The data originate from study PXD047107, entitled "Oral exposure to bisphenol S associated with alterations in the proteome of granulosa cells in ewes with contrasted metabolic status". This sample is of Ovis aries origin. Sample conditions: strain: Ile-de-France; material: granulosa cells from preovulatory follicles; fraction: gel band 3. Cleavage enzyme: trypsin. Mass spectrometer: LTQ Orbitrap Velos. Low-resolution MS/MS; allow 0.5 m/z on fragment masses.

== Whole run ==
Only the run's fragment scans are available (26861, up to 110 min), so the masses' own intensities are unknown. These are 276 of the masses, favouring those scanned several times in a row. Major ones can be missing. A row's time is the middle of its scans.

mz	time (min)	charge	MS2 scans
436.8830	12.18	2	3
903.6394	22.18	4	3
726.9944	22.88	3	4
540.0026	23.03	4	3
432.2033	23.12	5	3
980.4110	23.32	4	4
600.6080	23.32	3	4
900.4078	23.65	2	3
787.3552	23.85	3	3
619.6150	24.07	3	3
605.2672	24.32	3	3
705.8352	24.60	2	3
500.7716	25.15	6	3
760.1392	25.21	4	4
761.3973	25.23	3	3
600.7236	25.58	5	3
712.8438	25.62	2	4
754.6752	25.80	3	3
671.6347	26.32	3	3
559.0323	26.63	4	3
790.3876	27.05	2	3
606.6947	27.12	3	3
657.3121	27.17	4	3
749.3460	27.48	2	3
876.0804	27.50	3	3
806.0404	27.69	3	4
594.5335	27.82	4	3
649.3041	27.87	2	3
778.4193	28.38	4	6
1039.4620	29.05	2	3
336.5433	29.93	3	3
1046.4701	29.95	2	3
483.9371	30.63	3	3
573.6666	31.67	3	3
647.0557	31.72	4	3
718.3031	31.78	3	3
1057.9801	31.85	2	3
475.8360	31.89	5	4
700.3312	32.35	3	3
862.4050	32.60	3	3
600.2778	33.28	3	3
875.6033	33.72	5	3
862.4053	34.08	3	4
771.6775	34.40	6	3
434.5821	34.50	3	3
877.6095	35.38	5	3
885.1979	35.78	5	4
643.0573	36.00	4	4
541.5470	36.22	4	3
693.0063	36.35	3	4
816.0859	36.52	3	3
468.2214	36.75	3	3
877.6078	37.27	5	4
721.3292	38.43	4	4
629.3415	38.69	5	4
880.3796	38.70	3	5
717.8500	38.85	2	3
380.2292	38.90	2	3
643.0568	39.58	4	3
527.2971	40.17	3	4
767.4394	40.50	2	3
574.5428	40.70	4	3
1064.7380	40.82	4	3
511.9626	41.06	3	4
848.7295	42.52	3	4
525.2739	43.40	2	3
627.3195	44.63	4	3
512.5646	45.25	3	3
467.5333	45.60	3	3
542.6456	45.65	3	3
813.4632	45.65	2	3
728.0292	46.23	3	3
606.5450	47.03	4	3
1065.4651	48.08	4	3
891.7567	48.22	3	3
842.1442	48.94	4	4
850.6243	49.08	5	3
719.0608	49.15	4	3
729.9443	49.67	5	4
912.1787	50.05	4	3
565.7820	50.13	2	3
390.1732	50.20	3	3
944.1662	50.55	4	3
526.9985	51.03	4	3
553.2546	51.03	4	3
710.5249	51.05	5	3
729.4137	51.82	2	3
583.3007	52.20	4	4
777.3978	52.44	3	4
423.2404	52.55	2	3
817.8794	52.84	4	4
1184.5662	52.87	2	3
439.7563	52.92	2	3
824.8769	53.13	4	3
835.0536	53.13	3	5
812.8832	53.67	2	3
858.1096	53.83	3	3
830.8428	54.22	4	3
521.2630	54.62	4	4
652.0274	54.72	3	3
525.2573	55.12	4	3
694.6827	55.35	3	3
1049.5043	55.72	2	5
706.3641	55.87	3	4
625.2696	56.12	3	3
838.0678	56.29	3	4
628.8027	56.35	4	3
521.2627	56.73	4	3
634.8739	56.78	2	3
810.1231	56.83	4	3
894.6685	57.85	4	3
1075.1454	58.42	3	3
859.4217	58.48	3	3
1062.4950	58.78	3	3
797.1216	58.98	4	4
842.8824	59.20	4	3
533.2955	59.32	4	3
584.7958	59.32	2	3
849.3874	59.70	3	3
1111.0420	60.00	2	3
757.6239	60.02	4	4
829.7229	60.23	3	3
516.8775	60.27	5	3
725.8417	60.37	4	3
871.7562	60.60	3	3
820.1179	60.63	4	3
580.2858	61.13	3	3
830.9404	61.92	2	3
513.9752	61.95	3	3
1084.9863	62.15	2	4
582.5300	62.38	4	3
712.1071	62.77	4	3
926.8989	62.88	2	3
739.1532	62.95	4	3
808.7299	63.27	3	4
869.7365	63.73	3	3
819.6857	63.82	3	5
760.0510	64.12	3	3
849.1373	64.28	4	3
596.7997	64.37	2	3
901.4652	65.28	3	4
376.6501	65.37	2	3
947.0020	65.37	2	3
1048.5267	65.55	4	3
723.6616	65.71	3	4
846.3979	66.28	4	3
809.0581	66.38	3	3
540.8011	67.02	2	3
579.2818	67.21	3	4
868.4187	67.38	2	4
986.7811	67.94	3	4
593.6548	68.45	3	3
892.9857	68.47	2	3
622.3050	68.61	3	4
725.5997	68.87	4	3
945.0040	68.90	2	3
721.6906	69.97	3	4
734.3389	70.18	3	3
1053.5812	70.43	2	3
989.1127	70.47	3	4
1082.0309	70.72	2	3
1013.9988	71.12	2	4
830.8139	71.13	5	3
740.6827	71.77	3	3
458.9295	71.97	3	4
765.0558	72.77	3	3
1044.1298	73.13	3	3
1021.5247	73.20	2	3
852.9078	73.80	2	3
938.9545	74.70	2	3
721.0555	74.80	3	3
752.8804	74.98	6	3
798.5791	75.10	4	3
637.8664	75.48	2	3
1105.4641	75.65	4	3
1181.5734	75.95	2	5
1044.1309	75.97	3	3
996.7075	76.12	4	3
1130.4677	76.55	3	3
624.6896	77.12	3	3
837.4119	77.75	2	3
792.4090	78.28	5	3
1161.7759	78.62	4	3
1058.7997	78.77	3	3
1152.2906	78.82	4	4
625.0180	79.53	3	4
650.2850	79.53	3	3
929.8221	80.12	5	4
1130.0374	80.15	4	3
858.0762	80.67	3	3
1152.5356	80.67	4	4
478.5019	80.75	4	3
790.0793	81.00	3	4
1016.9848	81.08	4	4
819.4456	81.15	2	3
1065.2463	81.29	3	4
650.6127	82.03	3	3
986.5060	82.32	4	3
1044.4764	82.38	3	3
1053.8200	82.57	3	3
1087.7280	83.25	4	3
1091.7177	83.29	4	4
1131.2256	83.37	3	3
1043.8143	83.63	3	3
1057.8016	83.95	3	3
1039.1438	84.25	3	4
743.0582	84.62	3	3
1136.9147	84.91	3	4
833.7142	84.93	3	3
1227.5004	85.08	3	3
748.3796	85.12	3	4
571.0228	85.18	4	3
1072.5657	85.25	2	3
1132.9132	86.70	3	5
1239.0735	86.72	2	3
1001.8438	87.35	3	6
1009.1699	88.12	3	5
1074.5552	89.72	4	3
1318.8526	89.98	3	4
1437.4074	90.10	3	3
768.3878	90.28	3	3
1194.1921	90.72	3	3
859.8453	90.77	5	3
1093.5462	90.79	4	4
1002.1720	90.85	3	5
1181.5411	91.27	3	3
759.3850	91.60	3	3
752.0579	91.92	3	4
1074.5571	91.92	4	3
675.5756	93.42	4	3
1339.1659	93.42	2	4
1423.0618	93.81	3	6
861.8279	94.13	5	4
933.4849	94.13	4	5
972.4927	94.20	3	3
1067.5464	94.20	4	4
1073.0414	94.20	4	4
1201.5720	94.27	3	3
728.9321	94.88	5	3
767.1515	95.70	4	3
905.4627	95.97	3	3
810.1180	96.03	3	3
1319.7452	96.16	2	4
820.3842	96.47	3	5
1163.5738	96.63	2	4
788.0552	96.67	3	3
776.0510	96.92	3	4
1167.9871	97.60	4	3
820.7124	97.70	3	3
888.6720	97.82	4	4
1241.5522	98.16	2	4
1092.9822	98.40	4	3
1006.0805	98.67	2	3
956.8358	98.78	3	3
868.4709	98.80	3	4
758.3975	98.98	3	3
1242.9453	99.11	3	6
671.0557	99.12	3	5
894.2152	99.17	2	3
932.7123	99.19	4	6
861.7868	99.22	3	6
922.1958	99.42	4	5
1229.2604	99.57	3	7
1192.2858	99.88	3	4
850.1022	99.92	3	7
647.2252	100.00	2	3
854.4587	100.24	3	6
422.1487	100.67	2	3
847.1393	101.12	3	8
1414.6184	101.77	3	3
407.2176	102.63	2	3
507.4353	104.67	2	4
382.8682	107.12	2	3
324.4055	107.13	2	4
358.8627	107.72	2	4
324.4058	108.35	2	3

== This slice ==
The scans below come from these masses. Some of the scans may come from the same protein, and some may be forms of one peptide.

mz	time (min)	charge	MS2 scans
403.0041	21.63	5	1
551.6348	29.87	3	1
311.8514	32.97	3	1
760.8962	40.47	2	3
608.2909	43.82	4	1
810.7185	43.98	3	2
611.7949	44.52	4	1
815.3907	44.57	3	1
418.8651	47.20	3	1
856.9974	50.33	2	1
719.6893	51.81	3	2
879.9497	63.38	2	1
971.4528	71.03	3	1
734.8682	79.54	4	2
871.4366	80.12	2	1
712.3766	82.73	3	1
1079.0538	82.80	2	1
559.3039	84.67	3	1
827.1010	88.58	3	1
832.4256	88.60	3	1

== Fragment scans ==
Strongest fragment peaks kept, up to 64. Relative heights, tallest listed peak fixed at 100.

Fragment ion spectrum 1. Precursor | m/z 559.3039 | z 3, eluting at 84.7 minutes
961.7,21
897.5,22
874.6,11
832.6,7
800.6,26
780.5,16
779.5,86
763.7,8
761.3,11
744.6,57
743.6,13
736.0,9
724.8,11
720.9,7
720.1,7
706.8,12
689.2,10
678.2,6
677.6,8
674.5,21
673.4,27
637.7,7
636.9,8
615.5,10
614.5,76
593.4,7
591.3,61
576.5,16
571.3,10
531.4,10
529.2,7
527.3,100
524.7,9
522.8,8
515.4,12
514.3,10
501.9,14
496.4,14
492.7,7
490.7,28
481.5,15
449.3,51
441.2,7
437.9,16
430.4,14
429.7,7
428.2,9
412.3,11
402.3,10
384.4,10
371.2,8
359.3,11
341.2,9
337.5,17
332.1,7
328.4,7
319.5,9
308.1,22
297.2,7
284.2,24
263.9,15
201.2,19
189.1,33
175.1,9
Candidate: STPPLPWPWSPAALR, confident, 99%
Fragment matches:
y1	175.1
b2	189.1
y3-H2O	341.2
y3	359.3
y4-H2O	412.3
y4	430.4
y8^2+	449.3
b5	496.4
b9-H2O^2+	522.8
y5	527.3
b6	593.4
y6	614.5
y6 13C	615.5
y13^2+	744.6
b7	779.5
b7 13C	780.5
y7	800.6
y8	897.5

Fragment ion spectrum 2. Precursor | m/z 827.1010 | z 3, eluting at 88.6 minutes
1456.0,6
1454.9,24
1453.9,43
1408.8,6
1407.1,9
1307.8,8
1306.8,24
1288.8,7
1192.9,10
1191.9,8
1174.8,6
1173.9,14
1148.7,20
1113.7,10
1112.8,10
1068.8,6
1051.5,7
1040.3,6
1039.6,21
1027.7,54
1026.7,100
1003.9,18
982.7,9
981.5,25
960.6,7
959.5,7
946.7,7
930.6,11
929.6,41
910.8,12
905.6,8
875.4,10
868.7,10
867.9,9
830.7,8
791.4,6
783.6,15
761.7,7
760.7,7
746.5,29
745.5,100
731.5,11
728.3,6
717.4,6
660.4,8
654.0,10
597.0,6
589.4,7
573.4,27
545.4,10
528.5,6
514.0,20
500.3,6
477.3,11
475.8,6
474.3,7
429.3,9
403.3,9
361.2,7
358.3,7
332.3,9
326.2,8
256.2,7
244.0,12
Candidate: IAAFADAAVEPIDFPIAPAYAVPK with a sodium ion in place of a proton (+21.982 Da); the site is not settled, probable, 90%
Fragment matches:
y2	244.0
b3	256.2
y3-NH3	326.2
b4	403.3
b5	474.3
y10^2+	514.0
b6	589.4
b13^2+	654.0
b7	660.4
b8	731.5
y7	745.5
y7 13C	746.5
b9	830.7
b17^2+	867.9
y16^2+	875.4
y17^2+	910.8
y9	929.6
y9 13C	930.6
b10	981.5
y19^2+	1003.9
y10	1026.7
y10 13C	1027.7
y21^2+	1112.8
y11	1173.9
y11 13C	1174.8
b12	1191.9
y12	1288.8
b13	1306.8
b13 13C	1307.8
b14	1453.9
b14 13C	1454.9

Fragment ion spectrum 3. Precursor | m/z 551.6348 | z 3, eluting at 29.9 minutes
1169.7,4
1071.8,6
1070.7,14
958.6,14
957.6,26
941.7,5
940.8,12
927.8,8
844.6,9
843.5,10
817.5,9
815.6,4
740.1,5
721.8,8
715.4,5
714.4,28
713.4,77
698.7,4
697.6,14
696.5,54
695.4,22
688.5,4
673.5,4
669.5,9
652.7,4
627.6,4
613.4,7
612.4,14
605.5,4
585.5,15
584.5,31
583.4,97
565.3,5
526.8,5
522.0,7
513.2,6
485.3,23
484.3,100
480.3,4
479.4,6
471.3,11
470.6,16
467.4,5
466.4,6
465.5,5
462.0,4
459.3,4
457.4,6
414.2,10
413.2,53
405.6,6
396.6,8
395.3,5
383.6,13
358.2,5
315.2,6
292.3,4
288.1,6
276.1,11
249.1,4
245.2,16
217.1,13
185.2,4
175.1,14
Candidate: SARPEATPFLVAHTR, confident, 99%
Fragment matches:
y1	175.1
y2	276.1
y5^2+	292.3
b3	315.2
y3	413.2
y3 13C	414.2
y8-H2O^2+	462.0
y4-H2O	466.4
b9^2+	479.4
y4	484.3
y4 13C	485.3
b10-H2O^2+	526.8
y5-H2O	565.3
y5	583.4
y5 13C	584.5
b6	612.4
b6 13C	613.4
b7-H2O	695.4
y6	696.5
y6 13C	697.6
b7	713.4
b7 13C	714.4
b14^2+	740.1
y7	843.5
b9	957.6
b9 13C	958.6
b10	1070.7
b10 13C	1071.8
b11	1169.7

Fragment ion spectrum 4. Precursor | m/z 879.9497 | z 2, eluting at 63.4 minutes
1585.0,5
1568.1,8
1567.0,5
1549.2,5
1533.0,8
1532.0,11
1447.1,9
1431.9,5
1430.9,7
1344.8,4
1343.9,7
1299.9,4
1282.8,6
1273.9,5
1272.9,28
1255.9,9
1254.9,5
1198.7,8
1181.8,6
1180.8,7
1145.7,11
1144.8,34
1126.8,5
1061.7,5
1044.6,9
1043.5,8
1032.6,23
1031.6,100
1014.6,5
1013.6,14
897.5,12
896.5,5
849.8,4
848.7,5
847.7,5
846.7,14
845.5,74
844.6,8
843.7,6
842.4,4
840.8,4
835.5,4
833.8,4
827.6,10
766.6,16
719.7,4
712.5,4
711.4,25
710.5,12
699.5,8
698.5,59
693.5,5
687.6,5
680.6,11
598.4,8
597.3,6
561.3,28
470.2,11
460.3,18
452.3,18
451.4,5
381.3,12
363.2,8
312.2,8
Candidate: QVTSAQLWFHTGLDR, confident, 99%
Fragment matches:
b3-NH3	312.2
y4	460.3
b5-NH3	470.2
y5	561.3
b6-H2O	597.3
b6-NH3	598.4
y6-H2O	680.6
y6	698.5
y6 13C	699.5
b7-H2O	710.5
b7-NH3	711.4
b7-NH3 13C	712.5
y13^2+	766.6
y7-H2O	827.6
y7	845.5
y7 13C	846.7
b8-H2O	896.5
b8-NH3	897.5
y8-H2O	1013.6
y8	1031.6
y8 13C	1032.6
b9-H2O	1043.5
b9-NH3	1044.6
b9	1061.7
y9-H2O	1126.8
y9	1144.8
y9 13C	1145.7
b10-H2O	1180.8
b10	1198.7
y10-H2O	1254.9
y10-NH3	1255.9
y10	1272.9
y10 13C	1273.9
b11-NH3	1282.8
b11	1299.9
y11	1343.9
y11 13C	1344.8
y12	1430.9
y12 13C	1431.9
y13	1532.0
y13 13C	1533.0
b14-H2O	1567.0
b14	1585.0

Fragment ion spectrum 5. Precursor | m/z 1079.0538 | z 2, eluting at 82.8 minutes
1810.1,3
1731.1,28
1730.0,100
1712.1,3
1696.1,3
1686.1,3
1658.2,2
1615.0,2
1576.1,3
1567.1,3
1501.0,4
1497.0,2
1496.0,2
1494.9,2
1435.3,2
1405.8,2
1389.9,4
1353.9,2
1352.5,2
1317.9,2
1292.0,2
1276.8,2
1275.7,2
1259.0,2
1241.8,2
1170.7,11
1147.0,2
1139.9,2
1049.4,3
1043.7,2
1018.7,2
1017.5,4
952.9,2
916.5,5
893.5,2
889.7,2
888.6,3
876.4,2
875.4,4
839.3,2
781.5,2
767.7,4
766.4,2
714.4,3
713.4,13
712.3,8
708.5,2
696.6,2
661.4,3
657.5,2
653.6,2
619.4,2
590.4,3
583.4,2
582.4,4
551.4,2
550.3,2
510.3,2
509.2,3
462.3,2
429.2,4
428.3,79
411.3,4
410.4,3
Candidate: ALFLDALGPPPVTGEGGDPGVR plus a sodium ion in place of a proton (+21.982 Da), site not determined, possible, 40%; else something else, possible, 60%
Fragment matches:
y4-H2O	410.4
y4-NH3	411.3
y4	428.3
y4 13C	429.2
y7	657.5
y15^2+	696.6
b15	1501.0
y17	1576.1
b17	1615.0
b18-H2O	1712.1
b18	1730.0
b18 13C	1731.1

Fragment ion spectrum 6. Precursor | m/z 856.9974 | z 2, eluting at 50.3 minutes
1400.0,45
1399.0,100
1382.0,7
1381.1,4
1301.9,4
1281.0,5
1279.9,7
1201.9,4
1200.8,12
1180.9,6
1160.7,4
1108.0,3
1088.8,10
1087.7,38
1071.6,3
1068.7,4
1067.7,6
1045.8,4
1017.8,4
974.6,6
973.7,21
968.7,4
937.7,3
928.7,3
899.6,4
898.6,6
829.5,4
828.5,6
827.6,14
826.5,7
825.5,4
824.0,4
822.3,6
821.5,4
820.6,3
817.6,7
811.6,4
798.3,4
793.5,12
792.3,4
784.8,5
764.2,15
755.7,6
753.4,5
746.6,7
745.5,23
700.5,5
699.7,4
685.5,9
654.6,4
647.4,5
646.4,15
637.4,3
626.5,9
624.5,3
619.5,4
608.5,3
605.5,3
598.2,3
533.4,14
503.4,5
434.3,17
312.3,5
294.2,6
Candidate: VSKPTLNEVVIVSATR, confident, 99%
Fragment matches:
y4	434.3
y5	533.4
b6-H2O	608.5
b6	626.5
y6	646.4
y6 13C	647.4
y7	745.5
y7 13C	746.6
y14^2+	764.2
y8-H2O	826.5
y8-NH3	827.6
y8-NH3 13C	828.5
b9	968.7
y9	973.7
y9 13C	974.6
b10	1067.7
b10 13C	1068.7
y10	1087.7
y10 13C	1088.8
b11	1180.9
y11	1200.8
y11 13C	1201.9
b12	1279.9
b12 13C	1281.0
y12	1301.9
y13	1399.0
y13 13C	1400.0

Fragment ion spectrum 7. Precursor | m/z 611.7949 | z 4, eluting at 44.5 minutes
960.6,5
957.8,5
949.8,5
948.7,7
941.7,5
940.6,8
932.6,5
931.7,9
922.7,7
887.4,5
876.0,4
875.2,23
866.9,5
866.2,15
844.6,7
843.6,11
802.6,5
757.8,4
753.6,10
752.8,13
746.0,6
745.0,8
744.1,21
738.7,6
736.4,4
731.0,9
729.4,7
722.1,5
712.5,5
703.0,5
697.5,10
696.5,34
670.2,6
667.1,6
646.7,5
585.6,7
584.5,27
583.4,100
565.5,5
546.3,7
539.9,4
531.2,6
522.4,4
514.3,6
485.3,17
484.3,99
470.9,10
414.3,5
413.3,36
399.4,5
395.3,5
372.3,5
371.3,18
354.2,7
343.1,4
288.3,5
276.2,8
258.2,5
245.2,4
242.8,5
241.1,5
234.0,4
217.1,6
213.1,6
Compared with scan 3, the neutral mass is about 791.27 Da heavier. Shared peaks include that scan's y2, y3, y4, y5, y6 and y7. Shifted by that mass, divided by the ion's charge: scan 3's b9^2+ to 875.2 (b15^2+ here).
Candidate: C[Carbamidomethyl]PLC[Carbamidomethyl]SC[Carbamidomethyl]SAR[Methyl]PEATPFLVAHTR, possible, 60%; else C[Carbamidomethyl]PLC[Carbamidomethyl]SC[Carbamidomethyl]SARPE[Methyl]ATPFLVAHTR, unlikely, 25%; else something else, unlikely, 15%
Fragment matches for the leading candidate:
y2	276.2
b3	371.3
b3 13C	372.3
y3-H2O	395.3
y3	413.3
y3 13C	414.3
y8^2+	470.9
y4	484.3
y4 13C	485.3
b4	531.2
y5	583.4
y5 13C	584.5
y6	696.5
y6 13C	697.5
b13-H2O^2+	744.1
b13^2+	752.8
y7	843.6
y7 13C	844.6
b15-H2O^2+ or b15-NH3^2+	866.2
b15^2+	875.2
b16^2+	931.7
y8	940.6
y8 13C	941.7

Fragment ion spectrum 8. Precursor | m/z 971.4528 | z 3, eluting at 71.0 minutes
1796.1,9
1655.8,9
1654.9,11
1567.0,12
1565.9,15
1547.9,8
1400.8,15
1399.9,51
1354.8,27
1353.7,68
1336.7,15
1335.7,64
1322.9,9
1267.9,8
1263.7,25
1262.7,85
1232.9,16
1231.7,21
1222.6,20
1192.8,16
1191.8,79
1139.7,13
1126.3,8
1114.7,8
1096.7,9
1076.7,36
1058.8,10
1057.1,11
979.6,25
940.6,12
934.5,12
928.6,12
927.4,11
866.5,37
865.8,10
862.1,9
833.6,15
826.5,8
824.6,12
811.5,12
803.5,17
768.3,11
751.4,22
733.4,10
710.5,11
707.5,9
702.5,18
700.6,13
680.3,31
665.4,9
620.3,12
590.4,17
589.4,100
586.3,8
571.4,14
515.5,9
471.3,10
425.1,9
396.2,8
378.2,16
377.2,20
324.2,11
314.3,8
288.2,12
Candidate: ILC[Carbamidomethyl]DLSDLEYLDEEFHQSLQWMK, unlikely, 30%; else something else, likely, 70%
Fragment matches:
b6	702.5
y14^2+	927.4
b15^2+	928.6
b10	1222.6
b11	1335.7
b11 13C	1336.7
y22^2+	1399.9

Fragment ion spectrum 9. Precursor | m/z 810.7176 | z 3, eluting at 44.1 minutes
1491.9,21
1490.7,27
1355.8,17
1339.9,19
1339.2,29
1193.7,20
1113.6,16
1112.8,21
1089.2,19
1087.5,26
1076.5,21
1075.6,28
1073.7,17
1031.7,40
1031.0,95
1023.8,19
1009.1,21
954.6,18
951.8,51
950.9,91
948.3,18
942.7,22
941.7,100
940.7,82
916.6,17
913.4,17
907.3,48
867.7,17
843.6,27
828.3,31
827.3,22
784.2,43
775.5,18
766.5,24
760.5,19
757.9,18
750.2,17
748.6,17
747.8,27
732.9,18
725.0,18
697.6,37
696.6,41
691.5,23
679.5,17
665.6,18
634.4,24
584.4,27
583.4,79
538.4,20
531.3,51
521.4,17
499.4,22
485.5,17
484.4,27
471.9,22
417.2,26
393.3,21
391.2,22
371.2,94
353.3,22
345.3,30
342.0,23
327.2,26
Relative to scan 3, this peptide measures about 777.25 Da heavier. Shared peaks include scan 3's y4, y5, y6 and y7. Shifted by that mass: that scan's b7 to 1490.7 (b13 here).
Candidate: C[Carbamidomethyl]PLC[Carbamidomethyl]SC[Carbamidomethyl]SARPEATPFLVAHTR, confident, 99%
Fragment matches:
b3-H2O	353.3
b3	371.2
y4	484.4
y13^3+	499.4
y9^2+	521.4
b4	531.3
y5	583.4
y5 13C	584.4
y17^3+	634.4
y6-NH3	679.5
y6	696.6
b6-H2O	760.5
y15^2+	827.3
y7	843.6
y16^2+	907.3
y8	940.7
y17-H2O^2+	941.7
y17^2+	950.9
b9-NH3	1075.6
b9-NH3 13C	1076.5
y10	1112.8
y10 13C	1113.6
b13	1490.7
b13 13C	1491.9

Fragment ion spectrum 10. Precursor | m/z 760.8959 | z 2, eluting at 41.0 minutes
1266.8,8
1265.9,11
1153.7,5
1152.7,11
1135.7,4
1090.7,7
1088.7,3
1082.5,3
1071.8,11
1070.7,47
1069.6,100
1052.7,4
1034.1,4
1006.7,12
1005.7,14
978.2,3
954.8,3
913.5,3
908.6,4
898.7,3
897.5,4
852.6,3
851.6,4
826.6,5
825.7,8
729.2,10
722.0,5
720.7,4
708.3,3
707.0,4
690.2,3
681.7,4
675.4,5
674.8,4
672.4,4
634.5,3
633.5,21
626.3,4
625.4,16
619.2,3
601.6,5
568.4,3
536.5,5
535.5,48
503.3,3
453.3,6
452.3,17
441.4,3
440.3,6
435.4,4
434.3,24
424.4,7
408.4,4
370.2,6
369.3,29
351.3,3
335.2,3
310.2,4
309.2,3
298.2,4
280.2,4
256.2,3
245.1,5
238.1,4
Candidate: GPTPVPM[Oxidation]SLGQAPPR, confident, 99%
Fragment matches:
b3-H2O	238.1
b3	256.2
b4-H2O	335.2
y3-H2O	351.3
y3	369.3
y3 13C	370.2
a5	424.4
b5-H2O	434.3
b5-H2O 13C	435.4
y4	440.3
b5	452.3
b5 13C	453.3
y10^2+	535.5
y5	568.4
y6	625.4
y6 13C	626.3
y12^2+	633.5
y8	825.7
y8 13C	826.6
y10	1069.6
y10 13C	1070.7
b12-NH3	1135.7
b12	1152.7
b12 13C	1153.7
y12	1265.9
y12 13C	1266.8

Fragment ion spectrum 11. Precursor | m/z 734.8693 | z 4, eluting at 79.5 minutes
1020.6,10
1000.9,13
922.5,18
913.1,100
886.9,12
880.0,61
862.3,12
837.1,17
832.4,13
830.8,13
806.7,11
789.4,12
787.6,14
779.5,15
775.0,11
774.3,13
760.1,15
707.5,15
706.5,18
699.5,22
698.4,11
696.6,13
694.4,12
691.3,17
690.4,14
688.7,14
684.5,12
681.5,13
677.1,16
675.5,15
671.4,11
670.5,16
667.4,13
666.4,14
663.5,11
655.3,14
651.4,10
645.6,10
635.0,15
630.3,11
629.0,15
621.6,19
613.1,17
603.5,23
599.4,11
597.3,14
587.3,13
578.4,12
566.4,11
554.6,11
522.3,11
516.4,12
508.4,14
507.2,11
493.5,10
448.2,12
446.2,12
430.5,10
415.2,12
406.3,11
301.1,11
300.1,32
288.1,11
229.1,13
Candidate: unassigned

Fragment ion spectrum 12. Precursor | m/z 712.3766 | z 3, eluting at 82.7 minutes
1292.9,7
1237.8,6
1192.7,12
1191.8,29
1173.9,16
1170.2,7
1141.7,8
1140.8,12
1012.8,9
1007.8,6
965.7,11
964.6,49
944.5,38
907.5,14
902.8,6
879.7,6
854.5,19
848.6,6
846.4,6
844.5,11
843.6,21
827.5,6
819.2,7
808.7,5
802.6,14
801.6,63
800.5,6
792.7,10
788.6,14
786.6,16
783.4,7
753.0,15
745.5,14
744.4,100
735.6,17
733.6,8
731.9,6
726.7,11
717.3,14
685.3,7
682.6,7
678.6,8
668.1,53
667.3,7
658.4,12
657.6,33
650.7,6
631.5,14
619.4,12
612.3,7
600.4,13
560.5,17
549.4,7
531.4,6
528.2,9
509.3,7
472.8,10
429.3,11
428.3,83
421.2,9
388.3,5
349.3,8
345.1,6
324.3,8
Candidate: ALFLDALGPPPVTGEGGDPGVR, confident, 99%
Fragment matches:
y4	428.3
y4 13C	429.3
y10^2+	472.8
b5	560.5
y6	600.4
y13^2+	619.4
b6	631.5
y7	657.6
y7 13C	658.4
y14^2+	668.1
y16^2+	753.0
y8	786.6
y17^2+	788.6
b8	801.6
b8 13C	802.6
y9	843.6
y9 13C	844.5
b18^2+	854.5
y19^2+	902.8
y10	944.5
y12	1140.8
y12 13C	1141.7
b12	1191.8
b12 13C	1192.7
y13	1237.8
b13	1292.9

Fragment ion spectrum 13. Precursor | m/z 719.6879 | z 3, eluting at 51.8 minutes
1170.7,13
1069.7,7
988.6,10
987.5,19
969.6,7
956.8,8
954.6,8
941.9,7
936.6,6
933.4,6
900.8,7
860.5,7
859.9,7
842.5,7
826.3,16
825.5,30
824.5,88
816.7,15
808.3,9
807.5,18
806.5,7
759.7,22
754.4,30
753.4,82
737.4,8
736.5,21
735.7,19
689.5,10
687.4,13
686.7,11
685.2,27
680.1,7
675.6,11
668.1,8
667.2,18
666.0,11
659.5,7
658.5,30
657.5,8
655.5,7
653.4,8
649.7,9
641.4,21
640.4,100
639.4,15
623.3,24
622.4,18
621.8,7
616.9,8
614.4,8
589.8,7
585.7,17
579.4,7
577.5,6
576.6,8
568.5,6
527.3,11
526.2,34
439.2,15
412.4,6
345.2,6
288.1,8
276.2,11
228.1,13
Candidate: LNIAREEQDTYALNSYTR, confident, 99%
Fragment matches:
b2	228.1
y2	276.2
b4	412.4
y3	439.2
y4	526.2
y4 13C	527.3
b5	568.5
b10^2+	585.7
y5-H2O	622.4
y5-NH3	623.3
y5	640.4
y5 13C	641.4
y11-H2O^2+	657.5
b11-H2O^2+	658.5
y6	753.4
y6 13C	754.4
b13^2+	759.7
y7-H2O	806.5
y7-NH3 or b14-H2O^2+	807.5
b14^2+	816.7
y7	824.5
y7 13C	825.5
b8-H2O	936.6
b8	954.6
y8-H2O	969.6
y8	987.5
y8 13C	988.6
b9	1069.7
b10	1170.7

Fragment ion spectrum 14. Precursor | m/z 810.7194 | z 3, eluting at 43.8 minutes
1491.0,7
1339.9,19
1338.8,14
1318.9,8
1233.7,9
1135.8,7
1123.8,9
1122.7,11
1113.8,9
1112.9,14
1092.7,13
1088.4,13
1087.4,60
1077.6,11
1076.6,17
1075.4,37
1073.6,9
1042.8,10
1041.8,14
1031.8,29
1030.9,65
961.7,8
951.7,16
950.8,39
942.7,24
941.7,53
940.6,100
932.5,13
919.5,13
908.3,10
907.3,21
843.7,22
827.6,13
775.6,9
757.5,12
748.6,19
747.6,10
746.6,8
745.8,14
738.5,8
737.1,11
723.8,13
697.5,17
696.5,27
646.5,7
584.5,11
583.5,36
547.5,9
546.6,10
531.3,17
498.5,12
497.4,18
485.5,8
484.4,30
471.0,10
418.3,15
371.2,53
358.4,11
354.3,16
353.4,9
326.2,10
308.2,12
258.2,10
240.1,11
The same precursor as scan 9 and at about the same time. Recurring here: that scan's b4, y4, y5, y6, y7, y8, y16^2+ and y17^2+.
Candidate: C[Carbamidomethyl]PLC[Carbamidomethyl]SC[Carbamidomethyl]SARPEATPFLVAHTR, confident, 99%
Fragment matches:
b2-H2O	240.1
b2	258.2
b3	371.2
y8^2+	471.0
y4	484.4
y4 13C	485.5
b4	531.3
y5	583.5
y5 13C	584.5
y6	696.5
b13-H2O^2+	737.1
b13^2+	745.8
y20^3+	757.5
y7	843.7
y16^2+	907.3
y8	940.6
y8 13C	941.7
y17^2+	950.8
y18^2+	1030.9
y9	1041.8
y9 13C	1042.8
b9-NH3	1075.4
y19^2+	1087.4
b9	1092.7
y20^2+	1135.8
y12	1338.8

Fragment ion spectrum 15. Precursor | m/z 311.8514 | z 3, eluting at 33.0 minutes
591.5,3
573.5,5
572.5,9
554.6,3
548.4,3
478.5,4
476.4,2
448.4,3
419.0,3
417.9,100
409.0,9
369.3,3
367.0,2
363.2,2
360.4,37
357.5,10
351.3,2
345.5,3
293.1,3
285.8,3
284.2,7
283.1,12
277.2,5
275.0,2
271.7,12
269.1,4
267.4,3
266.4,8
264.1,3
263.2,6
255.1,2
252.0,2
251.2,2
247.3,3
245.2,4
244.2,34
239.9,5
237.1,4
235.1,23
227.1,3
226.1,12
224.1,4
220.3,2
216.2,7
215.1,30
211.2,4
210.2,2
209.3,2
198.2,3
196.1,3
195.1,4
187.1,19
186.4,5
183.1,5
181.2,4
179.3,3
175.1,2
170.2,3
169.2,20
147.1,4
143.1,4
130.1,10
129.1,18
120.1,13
Candidate: VDFSKIPK, confident, 99%
Fragment matches:
F immonium	120.1
y1-H2O	129.1
y1	147.1
a2	187.1
b2	215.1
y2-H2O	226.1
y2	244.2
y3	357.5
y6^2+	360.4
y7-H2O^2+	409.0
y7^2+	417.9
y5	572.5

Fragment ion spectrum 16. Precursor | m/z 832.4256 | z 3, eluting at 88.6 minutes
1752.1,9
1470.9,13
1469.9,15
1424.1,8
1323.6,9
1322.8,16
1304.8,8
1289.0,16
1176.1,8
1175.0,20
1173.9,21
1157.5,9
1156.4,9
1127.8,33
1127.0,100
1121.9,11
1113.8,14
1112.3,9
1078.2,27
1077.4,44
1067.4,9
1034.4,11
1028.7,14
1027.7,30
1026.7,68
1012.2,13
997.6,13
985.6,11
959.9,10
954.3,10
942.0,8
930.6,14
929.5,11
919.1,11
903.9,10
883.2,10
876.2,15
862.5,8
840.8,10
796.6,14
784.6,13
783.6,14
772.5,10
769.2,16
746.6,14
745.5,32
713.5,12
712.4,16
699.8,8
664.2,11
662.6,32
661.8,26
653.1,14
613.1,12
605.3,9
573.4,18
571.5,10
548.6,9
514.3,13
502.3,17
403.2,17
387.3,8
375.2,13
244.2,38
Candidate: IAAFADAAVEPIDFPIAPAYAVPK, carrying a potassium ion in place of a proton (+37.956 Da) at an undetermined site, possible, 40%; else something else, possible, 60%
Fragment matches:
y2	244.2
b4	403.2
y10^2+	514.3
b6-H2O	571.5
b13-H2O^2+	653.1
y7	745.5
y7 13C	746.6
b16^2+	840.8
b17^2+	876.2
y16^2+	883.2
y9	929.5
y18^2+	954.3
b10	997.6
y10	1026.7
y10 13C	1027.7
b21^2+	1077.4
b22^2+	1127.0
y22^2+	1156.4
y11	1173.9
y12	1289.0
b13	1322.8
b13 13C	1323.6
b14	1469.9
b14 13C	1470.9

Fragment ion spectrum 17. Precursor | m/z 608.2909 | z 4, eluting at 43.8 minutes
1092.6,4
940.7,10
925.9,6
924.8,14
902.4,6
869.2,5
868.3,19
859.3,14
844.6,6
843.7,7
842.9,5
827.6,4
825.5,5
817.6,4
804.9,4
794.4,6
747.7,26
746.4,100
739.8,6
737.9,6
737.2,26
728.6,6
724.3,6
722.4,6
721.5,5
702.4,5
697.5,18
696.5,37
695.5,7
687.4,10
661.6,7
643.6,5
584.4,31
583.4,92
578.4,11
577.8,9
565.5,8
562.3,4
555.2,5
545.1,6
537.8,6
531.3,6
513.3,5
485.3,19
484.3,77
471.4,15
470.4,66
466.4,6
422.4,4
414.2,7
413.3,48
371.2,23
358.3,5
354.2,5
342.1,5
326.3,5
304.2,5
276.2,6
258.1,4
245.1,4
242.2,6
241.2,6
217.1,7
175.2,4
Same neutral mass as scan 14, at another charge and at about the same time. The peaks in common include scan 14's b3, b4, b9, y4, y5, y6, y7 and y8.
Candidate: C[Carbamidomethyl]PLC[Carbamidomethyl]SC[Carbamidomethyl]SARPEATPFLVAHTR, confident, 99%
Fragment matches:
y1	175.2
b2	258.1
y2	276.2
b3	371.2
y3	413.3
y3 13C	414.2
y7^2+	422.4
y4-H2O	466.4
y4	484.3
y4 13C	485.3
b4-H2O	513.3
b4	531.3
y5	583.4
y5 13C	584.4
b12^2+	695.5
y6	696.5
y6 13C	697.5
b13-H2O^2+	737.2
b14^2+	794.4
y7-H2O	825.5
y7	843.7
b15-H2O^2+ or b15-NH3^2+	859.3
b15^2+	868.3
b16^2+	924.8
y8	940.7
b9	1092.6

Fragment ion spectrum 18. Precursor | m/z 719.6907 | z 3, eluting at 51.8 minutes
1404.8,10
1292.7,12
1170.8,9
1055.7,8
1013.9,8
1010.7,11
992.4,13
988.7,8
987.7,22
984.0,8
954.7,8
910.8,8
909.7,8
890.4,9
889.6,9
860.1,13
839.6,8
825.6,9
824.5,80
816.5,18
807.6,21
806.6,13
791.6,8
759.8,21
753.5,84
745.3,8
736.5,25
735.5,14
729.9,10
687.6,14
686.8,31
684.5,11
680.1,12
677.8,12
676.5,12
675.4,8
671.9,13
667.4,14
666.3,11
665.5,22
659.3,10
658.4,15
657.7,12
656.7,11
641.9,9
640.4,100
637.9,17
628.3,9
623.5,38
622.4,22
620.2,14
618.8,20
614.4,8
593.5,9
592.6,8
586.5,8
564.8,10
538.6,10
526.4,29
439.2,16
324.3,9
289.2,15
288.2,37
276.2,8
The same precursor as scan 13 and at about the same time. Shared peaks include that scan's b14^2+, y2, y3, y4, y5, y6, y7 and y8.
Candidate: LNIAREEQDTYALNSYTR, confident, 99%
Fragment matches:
y2	276.2
b3-NH3	324.3
y3	439.2
y4	526.4
y10-H2O^2+	593.5
y5-H2O	622.4
y5-NH3	623.5
y5	640.4
b11^2+	667.4
y6-H2O	735.5
y6-NH3	736.5
y6	753.5
b13^2+	759.8
b14^2+	816.5
y7	824.5
y7 13C	825.6
b15^2+	860.1
b8	954.7
y8	987.7
y8 13C	988.7
b17^2+	992.4
y17-H2O^2+	1013.9
b10	1170.8
b12	1404.8

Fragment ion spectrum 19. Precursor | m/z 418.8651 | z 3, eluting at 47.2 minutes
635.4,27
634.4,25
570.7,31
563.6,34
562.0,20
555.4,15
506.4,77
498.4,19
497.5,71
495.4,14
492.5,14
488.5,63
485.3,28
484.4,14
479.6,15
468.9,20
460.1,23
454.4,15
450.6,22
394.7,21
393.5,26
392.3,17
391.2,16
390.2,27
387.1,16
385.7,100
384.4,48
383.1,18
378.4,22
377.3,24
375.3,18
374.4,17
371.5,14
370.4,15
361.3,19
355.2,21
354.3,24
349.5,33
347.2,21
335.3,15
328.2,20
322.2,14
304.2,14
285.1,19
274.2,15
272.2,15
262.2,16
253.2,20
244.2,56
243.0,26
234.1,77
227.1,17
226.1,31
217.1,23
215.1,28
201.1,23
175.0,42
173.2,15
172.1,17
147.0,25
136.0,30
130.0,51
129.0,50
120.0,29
Candidate: EQTEFGITSDK, probable, 85%; else something else, unlikely, 15%
Fragment matches:
y4^2+	226.1
y3	349.5
y7^2+	384.4
y4	450.6
b4	488.5
b9^2+	497.5
y5 or y10^2+	563.6
b5	635.4

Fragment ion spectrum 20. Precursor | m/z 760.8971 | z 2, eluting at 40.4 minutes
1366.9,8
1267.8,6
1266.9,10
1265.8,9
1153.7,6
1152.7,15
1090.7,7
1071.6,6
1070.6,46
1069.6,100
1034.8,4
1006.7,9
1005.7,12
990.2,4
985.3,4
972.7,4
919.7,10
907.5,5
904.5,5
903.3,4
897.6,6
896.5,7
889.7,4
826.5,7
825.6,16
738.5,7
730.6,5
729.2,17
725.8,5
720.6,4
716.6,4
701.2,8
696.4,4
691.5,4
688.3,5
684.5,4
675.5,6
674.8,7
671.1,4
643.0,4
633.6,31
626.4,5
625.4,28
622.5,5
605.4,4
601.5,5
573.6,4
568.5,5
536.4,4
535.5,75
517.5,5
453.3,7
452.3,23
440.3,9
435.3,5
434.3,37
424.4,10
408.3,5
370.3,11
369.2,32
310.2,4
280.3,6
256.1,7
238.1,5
The same precursor as scan 10. Recurring here: scan 10's y4, y5, y6, y8, y10, y10^2+, y12 and y12^2+.
Candidate: GPTPVPM[Oxidation]SLGQAPPR, confident, 99%
Fragment matches:
b3-H2O	238.1
b3	256.1
y3	369.2
y3 13C	370.3
a5	424.4
b5-H2O	434.3
y4	440.3
b5	452.3
b5 13C	453.3
y10^2+	535.5
y5	568.5
y6	625.4
y6 13C	626.4
y12^2+	633.6
b7	696.4
y7	738.5
y8	825.6
y8 13C	826.5
b9	896.5
y9	972.7
y10	1069.6
y10 13C	1070.6
b12	1152.7
b12 13C	1153.7
y12	1265.8
y13	1366.9

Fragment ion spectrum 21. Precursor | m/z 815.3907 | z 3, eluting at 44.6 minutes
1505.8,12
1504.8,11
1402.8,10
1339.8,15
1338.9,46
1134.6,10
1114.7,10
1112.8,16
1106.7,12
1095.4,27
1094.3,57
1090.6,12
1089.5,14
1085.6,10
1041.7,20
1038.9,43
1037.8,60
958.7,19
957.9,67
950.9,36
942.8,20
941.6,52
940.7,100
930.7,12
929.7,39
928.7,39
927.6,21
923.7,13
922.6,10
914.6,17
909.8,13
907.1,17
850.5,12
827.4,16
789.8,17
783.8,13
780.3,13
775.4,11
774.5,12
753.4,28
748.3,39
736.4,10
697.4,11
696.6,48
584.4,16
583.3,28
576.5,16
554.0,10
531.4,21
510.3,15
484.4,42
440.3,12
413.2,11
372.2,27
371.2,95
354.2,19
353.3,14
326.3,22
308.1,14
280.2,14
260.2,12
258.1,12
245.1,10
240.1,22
Compared with scan 14, this peptide measures about 14.01 Da heavier. The peaks in common include that scan's b3, b4, y4, y5, y6, y8, y9 and y12. Moved by the same mass, divided by the ion's charge: that scan's b9 to 1106.7, y17^2+ to 957.9, y18^2+ to 1037.8, y19^2+ to 1094.3.
Candidate: C[Carbamidomethyl]PLC[Carbamidomethyl]SC[Propionamide]SARPEATPFLVAHTR, likely, 75%; else something else, unlikely, 25%
Fragment matches:
b3-H2O	353.3
b3	371.2
b3 13C	372.2
y3	413.2
y4	484.4
b4	531.4
b9^2+	554.0
y5	583.3
y6	696.6
y6 13C	697.4
y13^2+	748.3
b6-H2O or y14-H2O^2+	774.5
y14^2+	783.8
y15^2+	827.4
y8-H2O or b16-H2O^2+	922.6
y8	940.7
y8 13C	941.6
y17^2+	957.9
y18^2+	1037.8
y9	1041.7
b9-NH3	1089.5
b9-NH3 13C	1090.6
y19^2+	1094.3
b9	1106.7
y10	1112.8
y12	1338.9
y12 13C	1339.8
b13	1504.8
b13 13C	1505.8

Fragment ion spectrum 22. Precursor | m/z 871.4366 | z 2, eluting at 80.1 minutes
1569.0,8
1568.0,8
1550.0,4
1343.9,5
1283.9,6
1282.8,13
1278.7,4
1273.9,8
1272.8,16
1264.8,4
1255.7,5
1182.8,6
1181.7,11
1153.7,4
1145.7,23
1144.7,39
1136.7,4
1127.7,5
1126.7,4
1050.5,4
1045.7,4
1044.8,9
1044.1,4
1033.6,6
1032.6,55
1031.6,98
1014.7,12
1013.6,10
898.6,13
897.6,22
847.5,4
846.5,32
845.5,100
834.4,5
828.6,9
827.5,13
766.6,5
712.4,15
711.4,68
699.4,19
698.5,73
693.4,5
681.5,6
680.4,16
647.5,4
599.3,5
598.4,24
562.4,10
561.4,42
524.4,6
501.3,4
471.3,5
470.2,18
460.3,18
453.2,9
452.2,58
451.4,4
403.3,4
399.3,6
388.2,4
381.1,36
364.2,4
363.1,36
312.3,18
Compared with scan 4, the neutral mass is about 17.03 Da lighter. Shared peaks include scan 4's y5, y6, y7, y8, y9, y10, y11 and y13^2+. Moved by the same mass: scan 4's b9 to 1044.8, b10 to 1181.7, b11 to 1282.8, b14 to 1568.0.
Candidate: [Gln->pyro-Glu]-QVTSAQLWFHTGLDR, confident, 99%
Fragment matches:
b3	312.3
b4	399.3
y3	403.3
b5-H2O	452.2
y4	460.3
b5	470.2
b5 13C	471.3
y5	561.4
y5 13C	562.4
b6	598.4
b6 13C	599.3
y6-H2O	680.4
b7-H2O	693.4
y6	698.5
y6 13C	699.4
b7	711.4
b7 13C	712.4
y13^2+	766.6
y7-H2O	827.5
y7-H2O 13C	828.6
y7	845.5
y7 13C	846.5
b8	897.6
b8 13C	898.6
y8-H2O	1013.6
y8	1031.6
y8 13C	1032.6
b9	1044.8
b9 13C	1045.7
y9-H2O	1126.7
y9-NH3	1127.7
y9	1144.7
y9 13C	1145.7
a10	1153.7
b10	1181.7
b10 13C	1182.8
y10-NH3	1255.7
b11-H2O	1264.8
y10	1272.8
y10 13C	1273.9
b11	1282.8
b11 13C	1283.9
y11	1343.9
b14-H2O	1550.0
b14	1568.0
b14 13C	1569.0

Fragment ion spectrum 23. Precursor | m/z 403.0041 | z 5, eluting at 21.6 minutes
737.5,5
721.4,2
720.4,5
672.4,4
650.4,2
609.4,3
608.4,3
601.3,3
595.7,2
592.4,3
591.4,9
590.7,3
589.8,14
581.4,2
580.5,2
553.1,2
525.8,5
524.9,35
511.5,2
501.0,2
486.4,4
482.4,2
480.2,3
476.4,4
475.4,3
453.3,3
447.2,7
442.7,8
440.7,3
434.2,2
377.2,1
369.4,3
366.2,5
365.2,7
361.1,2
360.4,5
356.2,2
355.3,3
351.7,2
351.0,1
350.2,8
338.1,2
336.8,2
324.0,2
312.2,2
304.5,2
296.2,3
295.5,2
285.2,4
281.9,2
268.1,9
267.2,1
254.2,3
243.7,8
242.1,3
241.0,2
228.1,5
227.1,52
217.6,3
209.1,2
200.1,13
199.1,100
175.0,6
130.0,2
Candidate: LLQRPPEEPAAHADC[Propionamide]HR, probable, 90%
Fragment matches:
y1	175.0
a2	199.1
b2	227.1
y2	312.2
y9^3+	350.2
b3	355.3
y8^2+	476.4
y3	486.4
y9^2+	524.9
b5-NH3	591.4
b5-NH3 13C	592.4
y4	601.3
b5	608.4
y5	672.4

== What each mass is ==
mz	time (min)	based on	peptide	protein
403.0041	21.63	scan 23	LLQRPPEEPAAHADC[Propionamide]HR	Inhibin alpha chain (A0A836D6Z0)
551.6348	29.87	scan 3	SARPEATPFLVAHTR	Inhibin alpha chain (A0A836D6Z0)
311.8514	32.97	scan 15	VDFSKIPK	ACAT1
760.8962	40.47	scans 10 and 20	GPTPVPM[Oxidation]SLGQAPPR	Inhibin alpha chain (A0A836D6Z0)
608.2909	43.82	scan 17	C[Carbamidomethyl]PLC[Carbamidomethyl]SC[Carbamidomethyl]SARPEATPFLVAHTR	Inhibin alpha chain (A0A836D6Z0)
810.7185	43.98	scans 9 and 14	C[Carbamidomethyl]PLC[Carbamidomethyl]SC[Carbamidomethyl]SARPEATPFLVAHTR	Inhibin alpha chain (A0A836D6Z0)
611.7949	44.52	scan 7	C[Carbamidomethyl]PLC[Carbamidomethyl]SC[Carbamidomethyl]SAR[Methyl]PEATPFLVAHTR (site uncertain)	Inhibin alpha chain (A0A836D6Z0)
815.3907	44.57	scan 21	C[Carbamidomethyl]PLC[Carbamidomethyl]SC[Propionamide]SARPEATPFLVAHTR (uncertain)	Inhibin alpha chain (A0A836D6Z0), if the peptide is right
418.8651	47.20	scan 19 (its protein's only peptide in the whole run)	EQTEFGITSDK	IKBKB (rests on one peptide)
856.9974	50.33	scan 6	VSKPTLNEVVIVSATR	ACAT1
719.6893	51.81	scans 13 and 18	LNIAREEQDTYALNSYTR	ACAT1
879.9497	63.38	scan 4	QVTSAQLWFHTGLDR	Inhibin alpha chain (A0A836D6Z0)
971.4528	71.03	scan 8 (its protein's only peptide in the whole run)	ILC[Carbamidomethyl]DLSDLEYLDEEFHQSLQWMK (only a guess)	Serine/threonine-protein kinase 17B (A0A836AN38), if the peptide is right (rests on one peptide)
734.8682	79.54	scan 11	no label	-
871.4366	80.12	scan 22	[Gln->pyro-Glu]-QVTSAQLWFHTGLDR	Inhibin alpha chain (A0A836D6Z0)
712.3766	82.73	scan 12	ALFLDALGPPPVTGEGGDPGVR	Inhibin alpha chain (A0A836D6Z0)
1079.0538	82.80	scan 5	ALFLDALGPPPVTGEGGDPGVR with a sodium ion in place of a proton (+21.982 Da) (unlocalised) (only a guess)	Inhibin alpha chain (A0A836D6Z0), if the peptide is right
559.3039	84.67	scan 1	STPPLPWPWSPAALR	Inhibin alpha chain (A0A836D6Z0)
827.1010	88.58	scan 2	IAAFADAAVEPIDFPIAPAYAVPK and a sodium ion in place of a proton (+21.982 Da), position not fixed by the fragments	ACAT1
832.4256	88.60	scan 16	IAAFADAAVEPIDFPIAPAYAVPK with a potassium ion in place of a proton (+37.956 Da) (unlocalised) (only a guess)	ACAT1, if the peptide is right

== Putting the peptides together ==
- Scans 1, 3, 4, 7, 9, 10, 12, 14, 17, 20, 22 and 23: 7 peptides of Inhibin alpha chain (JEQ12_009885, A0A836D6Z0). These scans cover residues 34-55, 119-133, 155-169, 194-214 and 227-258 of its 360 residues. Scans 5 and 21 may belong here too.
- Scans 2, 6, 13, 15 and 18: 4 peptides of Acetyl-CoA acetyltransferase 1 (ACAT1, A0AC11ET03). These scans cover residues 55-70, 225-242, 280-287 and 333-356 of its 448 residues. Scan 16 may belong here too.